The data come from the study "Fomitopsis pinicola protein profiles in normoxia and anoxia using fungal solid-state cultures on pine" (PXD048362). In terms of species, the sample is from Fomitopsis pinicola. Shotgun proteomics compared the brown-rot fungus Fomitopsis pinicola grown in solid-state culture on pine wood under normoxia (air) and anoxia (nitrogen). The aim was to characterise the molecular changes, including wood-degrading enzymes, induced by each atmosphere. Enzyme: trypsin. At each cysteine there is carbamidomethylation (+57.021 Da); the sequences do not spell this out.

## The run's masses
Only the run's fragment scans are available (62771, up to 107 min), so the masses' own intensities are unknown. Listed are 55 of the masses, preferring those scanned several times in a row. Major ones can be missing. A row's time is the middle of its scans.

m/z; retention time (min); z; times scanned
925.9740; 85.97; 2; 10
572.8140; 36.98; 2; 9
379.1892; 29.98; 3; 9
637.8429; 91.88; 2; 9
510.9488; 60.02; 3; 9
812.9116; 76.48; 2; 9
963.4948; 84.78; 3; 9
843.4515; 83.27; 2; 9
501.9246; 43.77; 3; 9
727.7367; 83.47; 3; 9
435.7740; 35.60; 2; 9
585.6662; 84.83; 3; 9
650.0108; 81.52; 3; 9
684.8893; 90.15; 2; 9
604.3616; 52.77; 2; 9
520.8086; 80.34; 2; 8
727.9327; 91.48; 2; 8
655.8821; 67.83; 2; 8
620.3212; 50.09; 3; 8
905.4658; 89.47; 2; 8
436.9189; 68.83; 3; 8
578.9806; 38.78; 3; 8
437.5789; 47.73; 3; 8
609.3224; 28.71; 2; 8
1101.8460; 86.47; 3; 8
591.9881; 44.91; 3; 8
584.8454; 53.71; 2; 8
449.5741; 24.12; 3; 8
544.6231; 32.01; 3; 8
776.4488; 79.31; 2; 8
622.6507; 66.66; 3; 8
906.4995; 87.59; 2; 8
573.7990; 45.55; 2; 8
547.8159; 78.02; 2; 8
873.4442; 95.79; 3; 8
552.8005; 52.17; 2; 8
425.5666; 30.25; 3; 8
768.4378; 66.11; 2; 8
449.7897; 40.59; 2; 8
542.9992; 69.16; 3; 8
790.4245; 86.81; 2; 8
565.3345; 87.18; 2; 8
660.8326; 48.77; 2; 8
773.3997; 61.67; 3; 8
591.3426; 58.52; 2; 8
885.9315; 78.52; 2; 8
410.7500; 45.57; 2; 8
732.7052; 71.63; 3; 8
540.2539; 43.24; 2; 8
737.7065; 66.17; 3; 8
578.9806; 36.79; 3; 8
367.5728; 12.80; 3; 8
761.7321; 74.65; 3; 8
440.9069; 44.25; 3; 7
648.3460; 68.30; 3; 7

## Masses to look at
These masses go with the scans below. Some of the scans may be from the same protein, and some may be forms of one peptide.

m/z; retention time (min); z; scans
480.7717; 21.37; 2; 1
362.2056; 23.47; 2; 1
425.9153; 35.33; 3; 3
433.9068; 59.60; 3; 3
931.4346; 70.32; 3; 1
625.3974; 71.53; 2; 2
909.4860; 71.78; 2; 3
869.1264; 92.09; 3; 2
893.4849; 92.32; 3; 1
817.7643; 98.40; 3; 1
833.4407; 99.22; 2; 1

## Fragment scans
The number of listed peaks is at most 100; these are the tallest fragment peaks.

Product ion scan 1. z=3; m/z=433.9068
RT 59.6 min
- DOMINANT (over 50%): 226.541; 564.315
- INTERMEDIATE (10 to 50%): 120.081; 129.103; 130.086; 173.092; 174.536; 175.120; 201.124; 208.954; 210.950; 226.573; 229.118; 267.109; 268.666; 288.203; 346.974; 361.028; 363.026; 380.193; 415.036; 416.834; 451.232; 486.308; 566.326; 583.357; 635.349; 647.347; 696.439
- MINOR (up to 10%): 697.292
Assigned peaks:
- 120.081: F immonium
- 175.120: y(1)+
- 267.109: b(2)+
- 288.203: y(2)+
- 380.193: b(3)+
- 451.232: b(4)+
- 564.315: b(5)+
- 635.349: y(5)+
- 647.347: b(6)-H2O+
Match: EHLALTAEFLR - 99%
Protein: Cytochrome b-c1 complex subunit 2, mitochondrial (FOMPIDRAFT_1023992, S8E5T2, Fomitopsis schrenkii)

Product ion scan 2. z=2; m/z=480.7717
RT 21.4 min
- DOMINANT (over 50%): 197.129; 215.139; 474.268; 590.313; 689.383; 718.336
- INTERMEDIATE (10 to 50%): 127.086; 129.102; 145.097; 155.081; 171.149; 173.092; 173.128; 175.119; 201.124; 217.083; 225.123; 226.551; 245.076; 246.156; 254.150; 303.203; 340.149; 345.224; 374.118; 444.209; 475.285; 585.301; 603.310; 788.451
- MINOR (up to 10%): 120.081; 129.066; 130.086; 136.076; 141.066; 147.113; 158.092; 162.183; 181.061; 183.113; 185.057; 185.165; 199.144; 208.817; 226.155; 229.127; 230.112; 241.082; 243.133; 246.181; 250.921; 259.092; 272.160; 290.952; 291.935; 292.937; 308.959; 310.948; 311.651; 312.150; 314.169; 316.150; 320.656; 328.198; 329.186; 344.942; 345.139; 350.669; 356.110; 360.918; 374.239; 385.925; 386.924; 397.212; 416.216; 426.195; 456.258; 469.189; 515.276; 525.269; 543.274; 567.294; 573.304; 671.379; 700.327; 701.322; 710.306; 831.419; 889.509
Assigned peaks:
- 129.102: y(1)-H2O+
- 130.086: y(1)-NH3+
- 145.097: a(2)+
- 147.113: y(1)+
- 155.081: b(2)-H2O+
- 173.092: b(2)+
- 230.112: int TAG
- 246.181: y(2)+
- 254.150: b(3)-H2O+
- 272.160: b(3)+
- 303.203: y(3)+
- 314.169: int VVD
- 316.150: int VDT
- 345.139: int DTAG
- 374.239: y(4)+
- 475.285: y(5)+
- 590.313: y(6)+
- 671.379: y(7)-H2O+
- 689.383: y(7)+
- 788.451: y(8)+
Match: ATVVDTAGVK - 99%
Protein: Cytochrome b-c1 complex subunit 2, mitochondrial (FOMPIDRAFT_1023992, S8E5T2, Fomitopsis schrenkii)

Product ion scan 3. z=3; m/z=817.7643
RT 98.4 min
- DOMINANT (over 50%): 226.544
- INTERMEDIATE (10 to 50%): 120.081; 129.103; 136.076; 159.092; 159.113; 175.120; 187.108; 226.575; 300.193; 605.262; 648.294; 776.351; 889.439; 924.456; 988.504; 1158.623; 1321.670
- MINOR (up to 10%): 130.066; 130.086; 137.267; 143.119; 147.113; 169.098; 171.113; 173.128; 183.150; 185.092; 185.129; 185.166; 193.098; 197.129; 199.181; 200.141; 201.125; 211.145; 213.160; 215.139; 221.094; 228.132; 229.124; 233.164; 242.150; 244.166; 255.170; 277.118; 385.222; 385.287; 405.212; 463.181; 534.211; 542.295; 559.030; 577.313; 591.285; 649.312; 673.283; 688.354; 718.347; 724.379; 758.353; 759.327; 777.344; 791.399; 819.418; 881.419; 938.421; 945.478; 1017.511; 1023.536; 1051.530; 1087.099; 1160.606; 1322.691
Assigned peaks:
- 136.076: Y immonium
- 143.119: int GI-CO
- 159.113: a(2)+
- 169.098: b(2)-H2O+
- 171.113: int GI
- 175.120: y(1)+
- 183.150: int LP-CO
- 185.129: int AL
- 185.166: int VL-CO
- 187.108: b(2)+
- 193.098: int YG-CO
- 211.145: int LP
- 213.160: int VL
- 221.094: int YG
- 242.150: int IQ
- 300.193: b(3)+
- 405.212: y(3)+
- 463.181: int PYSD
- 542.295: y(10)-H2O++
- 605.262: int PYSDAA
- 648.294: y(6)+
- 758.353: y(7)-H2O+
- 759.327: y(7)-NH3+
- 776.351: y(7)+
- 889.439: y(8)+
- 988.504: y(9)+
- 1017.511: b(10)+
- 1158.623: y(11)+
- 1321.670: y(12)+
Match: SVLLPYSDAALYGIVIQGADTER - 99%
Protein: Cytochrome b-c1 complex subunit 2, mitochondrial (FOMPIDRAFT_1023992, S8E5T2, Fomitopsis schrenkii)

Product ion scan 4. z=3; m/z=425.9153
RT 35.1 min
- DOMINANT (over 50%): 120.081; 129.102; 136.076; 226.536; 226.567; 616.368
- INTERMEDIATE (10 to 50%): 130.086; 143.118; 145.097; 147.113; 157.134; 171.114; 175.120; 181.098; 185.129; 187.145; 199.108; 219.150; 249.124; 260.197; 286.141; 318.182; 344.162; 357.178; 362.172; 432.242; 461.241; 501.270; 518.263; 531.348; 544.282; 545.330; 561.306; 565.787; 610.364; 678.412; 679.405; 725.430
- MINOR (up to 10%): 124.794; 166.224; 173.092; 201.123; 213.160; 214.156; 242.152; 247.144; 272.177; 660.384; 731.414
Assigned peaks:
- 129.102: y(1)-H2O+
- 130.086: y(1)-NH3+
- 136.076: Y immonium
- 147.113: y(1)+
- 242.152: int AIG
- 260.197: y(2)+
- 286.141: int IGD
- 344.162: int PTY-H2O
- 357.178: int AIGD
- 362.172: int PTY
- 432.242: y(4)+
- 461.241: int PTYV
- 544.282: b(5)-NH3+
- 545.330: y(5)+
- 561.306: b(5)+
- 616.368: y(6)+
- 660.384: b(6)+
- 731.414: b(7)+
Match: AKPTYVAIGDIK - 99%
Protein: Cytochrome b-c1 complex subunit 2, mitochondrial (FOMPIDRAFT_1023992, S8E5T2, Fomitopsis schrenkii)

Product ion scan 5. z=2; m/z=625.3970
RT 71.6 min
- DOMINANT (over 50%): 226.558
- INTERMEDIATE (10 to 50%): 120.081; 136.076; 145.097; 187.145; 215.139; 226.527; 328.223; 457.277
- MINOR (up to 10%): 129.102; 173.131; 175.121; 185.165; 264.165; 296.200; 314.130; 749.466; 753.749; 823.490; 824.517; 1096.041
Assigned peaks:
- 129.102: y(1)-H2O+
- 187.145: a(2)+
- 215.139: b(2)+
- 328.223: b(3)+
- 457.277: y(5)+
- 823.490: y(9)+
Match: TIIVPVAVPGVGK - 90%
Protein: tRNA ligase (DAEQUDRAFT_752049, A0A165N7A8, Daedalea quercina)

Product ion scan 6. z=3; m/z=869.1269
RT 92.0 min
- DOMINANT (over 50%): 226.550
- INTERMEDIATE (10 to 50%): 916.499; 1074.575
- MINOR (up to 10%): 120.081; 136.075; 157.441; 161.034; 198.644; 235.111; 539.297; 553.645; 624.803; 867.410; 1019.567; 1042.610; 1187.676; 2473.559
Assigned peaks:
- 120.081: F immonium
- 136.075: Y immonium
- 235.111: b(2)+
- 867.410: b(8)+
- 1187.676: y(12)+
Match: AYAQNAFTPGNLAVLGTGIDAATLQK - 60% or anything else - 40%
Protein: Cytochrome b-c1 complex subunit 2, mitochondrial (FOMPIDRAFT_1023992, S8E5T2, Fomitopsis schrenkii), if the peptide is right

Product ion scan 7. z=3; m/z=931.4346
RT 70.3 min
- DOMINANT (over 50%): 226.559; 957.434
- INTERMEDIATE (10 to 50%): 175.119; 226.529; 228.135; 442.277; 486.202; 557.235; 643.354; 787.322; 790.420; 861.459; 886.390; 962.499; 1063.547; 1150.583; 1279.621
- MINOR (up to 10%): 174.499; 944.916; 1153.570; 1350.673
Assigned peaks:
- 175.119: y(1)+
- 442.277: y(4)+
- 486.202: int PVCE
- 557.235: int PVCEA
- 643.354: y(6)+
- 787.322: b(6)+
- 790.420: y(7)+
- 861.459: y(8)+
- 886.390: b(7)+
- 957.434: b(8)+
- 962.499: y(9)+
- 1063.547: y(10)+
- 1150.583: y(11)+
- 1153.570: b(10)+
- 1279.621: y(12)+
- 1350.673: y(13)+
Match: HELDEYVAPVCEAESTTAFSNPAVR - 99%
Protein: Cytochrome b-c1 complex subunit 2, mitochondrial (FOMPIDRAFT_1023992, S8E5T2, Fomitopsis schrenkii)

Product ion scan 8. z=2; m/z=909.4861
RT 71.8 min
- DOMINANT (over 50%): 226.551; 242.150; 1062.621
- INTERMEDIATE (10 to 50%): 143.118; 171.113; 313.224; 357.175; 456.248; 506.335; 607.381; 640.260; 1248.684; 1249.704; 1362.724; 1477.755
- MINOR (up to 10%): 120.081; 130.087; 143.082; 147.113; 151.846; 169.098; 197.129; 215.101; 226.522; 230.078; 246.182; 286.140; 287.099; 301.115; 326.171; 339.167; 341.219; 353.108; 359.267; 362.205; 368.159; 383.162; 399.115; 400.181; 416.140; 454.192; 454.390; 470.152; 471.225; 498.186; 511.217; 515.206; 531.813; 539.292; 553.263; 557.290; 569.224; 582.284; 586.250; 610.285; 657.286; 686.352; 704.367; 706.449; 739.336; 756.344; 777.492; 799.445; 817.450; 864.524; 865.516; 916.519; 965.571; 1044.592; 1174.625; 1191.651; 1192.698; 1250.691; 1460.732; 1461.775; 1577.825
Assigned peaks:
- 120.081: F immonium
- 130.087: y(1)-NH3+
- 143.082: int AA
- 143.118: a(2)+
- 147.113: y(1)+
- 171.113: b(2)+
- 215.101: int VD
- 230.078: int DN
- 242.150: b(3)+
- 246.182: y(2)+
- 286.140: int AVD
- 287.099: int DNG
- 301.115: int NGE
- 313.224: a(4)+
- 341.219: b(4)+
- 357.175: int AAVD
- 359.267: y(3)+
- 362.205: int TFL
- 400.181: int AVDN
- 416.140: int DNGE
- 456.248: b(5)+
- 506.335: y(4)+
- 531.813: y(10)++
- 553.263: b(6)-NH3+
- 557.290: int PTSAVT
- 607.381: y(5)+
- 610.285: b(7)-NH3+
- 706.449: y(6)+
- 739.336: b(8)-NH3+
- 756.344: b(8)+
- 777.492: y(7)+
- 864.524: y(8)+
- 965.571: y(9)+
- 1062.621: y(10)+
- 1174.625: y(11)-NH3+
- 1191.651: y(11)+
- 1248.684: y(12)+
- 1362.724: y(13)+
- 1460.732: y(14)-NH3+
- 1477.755: y(14)+
Match: VAAVDNGEPTSAVTFLVK - 99%
Protein: Cytochrome b-c1 complex subunit 2, mitochondrial (FOMPIDRAFT_1023992, S8E5T2, Fomitopsis schrenkii)

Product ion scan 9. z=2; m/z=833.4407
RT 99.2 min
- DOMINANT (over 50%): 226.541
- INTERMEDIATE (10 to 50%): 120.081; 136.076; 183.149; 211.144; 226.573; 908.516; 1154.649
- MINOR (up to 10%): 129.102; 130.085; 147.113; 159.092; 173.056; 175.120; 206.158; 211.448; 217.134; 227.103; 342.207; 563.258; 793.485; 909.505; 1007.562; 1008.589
Assigned peaks:
- 120.081: F immonium
- 129.102: y(1)-H2O+
- 130.085: y(1)-NH3+
- 147.113: y(1)+
- 173.056: b(2)+
- 793.485: y(7)+
- 908.516: y(8)+
- 1154.649: y(10)+
Match: GDEPLFVDILSSFVK - 90%
Protein: Cytochrome b-c1 complex subunit 2, mitochondrial (FOMPIDRAFT_1023992, S8E5T2, Fomitopsis schrenkii)

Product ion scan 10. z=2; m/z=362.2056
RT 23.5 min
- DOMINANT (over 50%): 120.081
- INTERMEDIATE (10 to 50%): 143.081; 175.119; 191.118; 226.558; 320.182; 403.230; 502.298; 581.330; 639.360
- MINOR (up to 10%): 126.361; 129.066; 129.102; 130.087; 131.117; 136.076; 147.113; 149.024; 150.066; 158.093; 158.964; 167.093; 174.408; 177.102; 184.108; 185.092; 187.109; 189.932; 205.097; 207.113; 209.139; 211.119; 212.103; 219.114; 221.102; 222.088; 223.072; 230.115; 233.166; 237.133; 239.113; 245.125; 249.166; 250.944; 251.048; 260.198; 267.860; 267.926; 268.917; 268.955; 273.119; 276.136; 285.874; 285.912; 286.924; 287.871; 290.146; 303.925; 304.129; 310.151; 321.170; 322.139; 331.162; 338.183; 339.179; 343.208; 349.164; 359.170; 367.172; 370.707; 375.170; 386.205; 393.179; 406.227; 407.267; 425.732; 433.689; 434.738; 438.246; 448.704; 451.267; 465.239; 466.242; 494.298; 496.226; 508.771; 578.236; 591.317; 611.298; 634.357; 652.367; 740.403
Assigned peaks:
- 120.081: F immonium
- 129.102: y(1)-H2O+
- 130.087: y(1)-NH3+
- 143.081: b(2)+
- 147.113: y(1)+
- 212.103: b(3)-H2O+
- 230.115: b(3)+
- 260.198: y(2)+
- 304.129: int SSF-H2O
- 322.139: int SSF
- 393.179: int ASSF
- 407.267: y(3)+
- 494.298: y(4)+
- 581.330: y(5)+
- 634.357: y(6)-H2O+
- 652.367: y(6)+
Match: AASSFLK - 99%
Protein: Cytochrome b-c1 complex subunit 2, mitochondrial (FOMPIDRAFT_1023992, S8E5T2, Fomitopsis schrenkii)

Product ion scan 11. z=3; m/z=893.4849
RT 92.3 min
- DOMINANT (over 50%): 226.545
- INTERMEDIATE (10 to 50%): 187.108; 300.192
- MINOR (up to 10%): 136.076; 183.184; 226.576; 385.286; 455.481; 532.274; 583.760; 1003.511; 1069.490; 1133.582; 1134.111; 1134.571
Relative to scan 3, the neutral mass is about 227.16 Da heavier. Recurring here: scan 3's b(2)+ and b(3)+. Shifted by that mass: scan 3's y(7)+ to 1003.511 (y(9)+ here).
Assigned peaks:
- 136.076: Y immonium
- 187.108: b(2)+
- 300.192: b(3)+
- 1003.511: y(9)+
- 1133.582: y(21)++
Match: SVLLPYSDAALYGIVIQGADTERVK - 60% or anything else - 40%
Protein: Cytochrome b-c1 complex subunit 2, mitochondrial (FOMPIDRAFT_1023992, S8E5T2, Fomitopsis schrenkii), if the peptide is right

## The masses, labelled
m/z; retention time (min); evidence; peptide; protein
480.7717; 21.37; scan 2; ATVVDTAGVK; Cytochrome b-c1 complex subunit 2, mitochondrial (S8E5T2)
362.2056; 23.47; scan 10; AASSFLK; Cytochrome b-c1 complex subunit 2, mitochondrial (S8E5T2)
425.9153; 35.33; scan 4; AKPTYVAIGDIK; Cytochrome b-c1 complex subunit 2, mitochondrial (S8E5T2)
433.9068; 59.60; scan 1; EHLALTAEFLR; Cytochrome b-c1 complex subunit 2, mitochondrial (S8E5T2)
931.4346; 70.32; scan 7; HELDEYVAPVCEAESTTAFSNPAVR; Cytochrome b-c1 complex subunit 2, mitochondrial (S8E5T2)
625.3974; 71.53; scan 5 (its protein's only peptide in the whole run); TIIVPVAVPGVGK; tRNA ligase (A0A165N7A8) (rests on one peptide)
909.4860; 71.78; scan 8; VAAVDNGEPTSAVTFLVK; Cytochrome b-c1 complex subunit 2, mitochondrial (S8E5T2)
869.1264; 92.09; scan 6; AYAQNAFTPGNLAVLGTGIDAATLQK (uncertain); Cytochrome b-c1 complex subunit 2, mitochondrial (S8E5T2), if the peptide is right
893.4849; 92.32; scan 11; SVLLPYSDAALYGIVIQGADTERVK (uncertain); Cytochrome b-c1 complex subunit 2, mitochondrial (S8E5T2), if the peptide is right
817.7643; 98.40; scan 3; SVLLPYSDAALYGIVIQGADTER; Cytochrome b-c1 complex subunit 2, mitochondrial (S8E5T2)
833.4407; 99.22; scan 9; GDEPLFVDILSSFVK; Cytochrome b-c1 complex subunit 2, mitochondrial (S8E5T2)

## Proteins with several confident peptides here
- Scans 1, 2, 3, 4, 7, 8, 9 and 10: 8 peptides of Cytochrome b-c1 complex subunit 2, mitochondrial (FOMPIDRAFT_1023992, S8E5T2, Fomitopsis schrenkii). These scans cover residues 20-47, 96-121, 128-152, 296-318 and 395-413 of its 423 residues. Scans 6 and 11 may belong here too.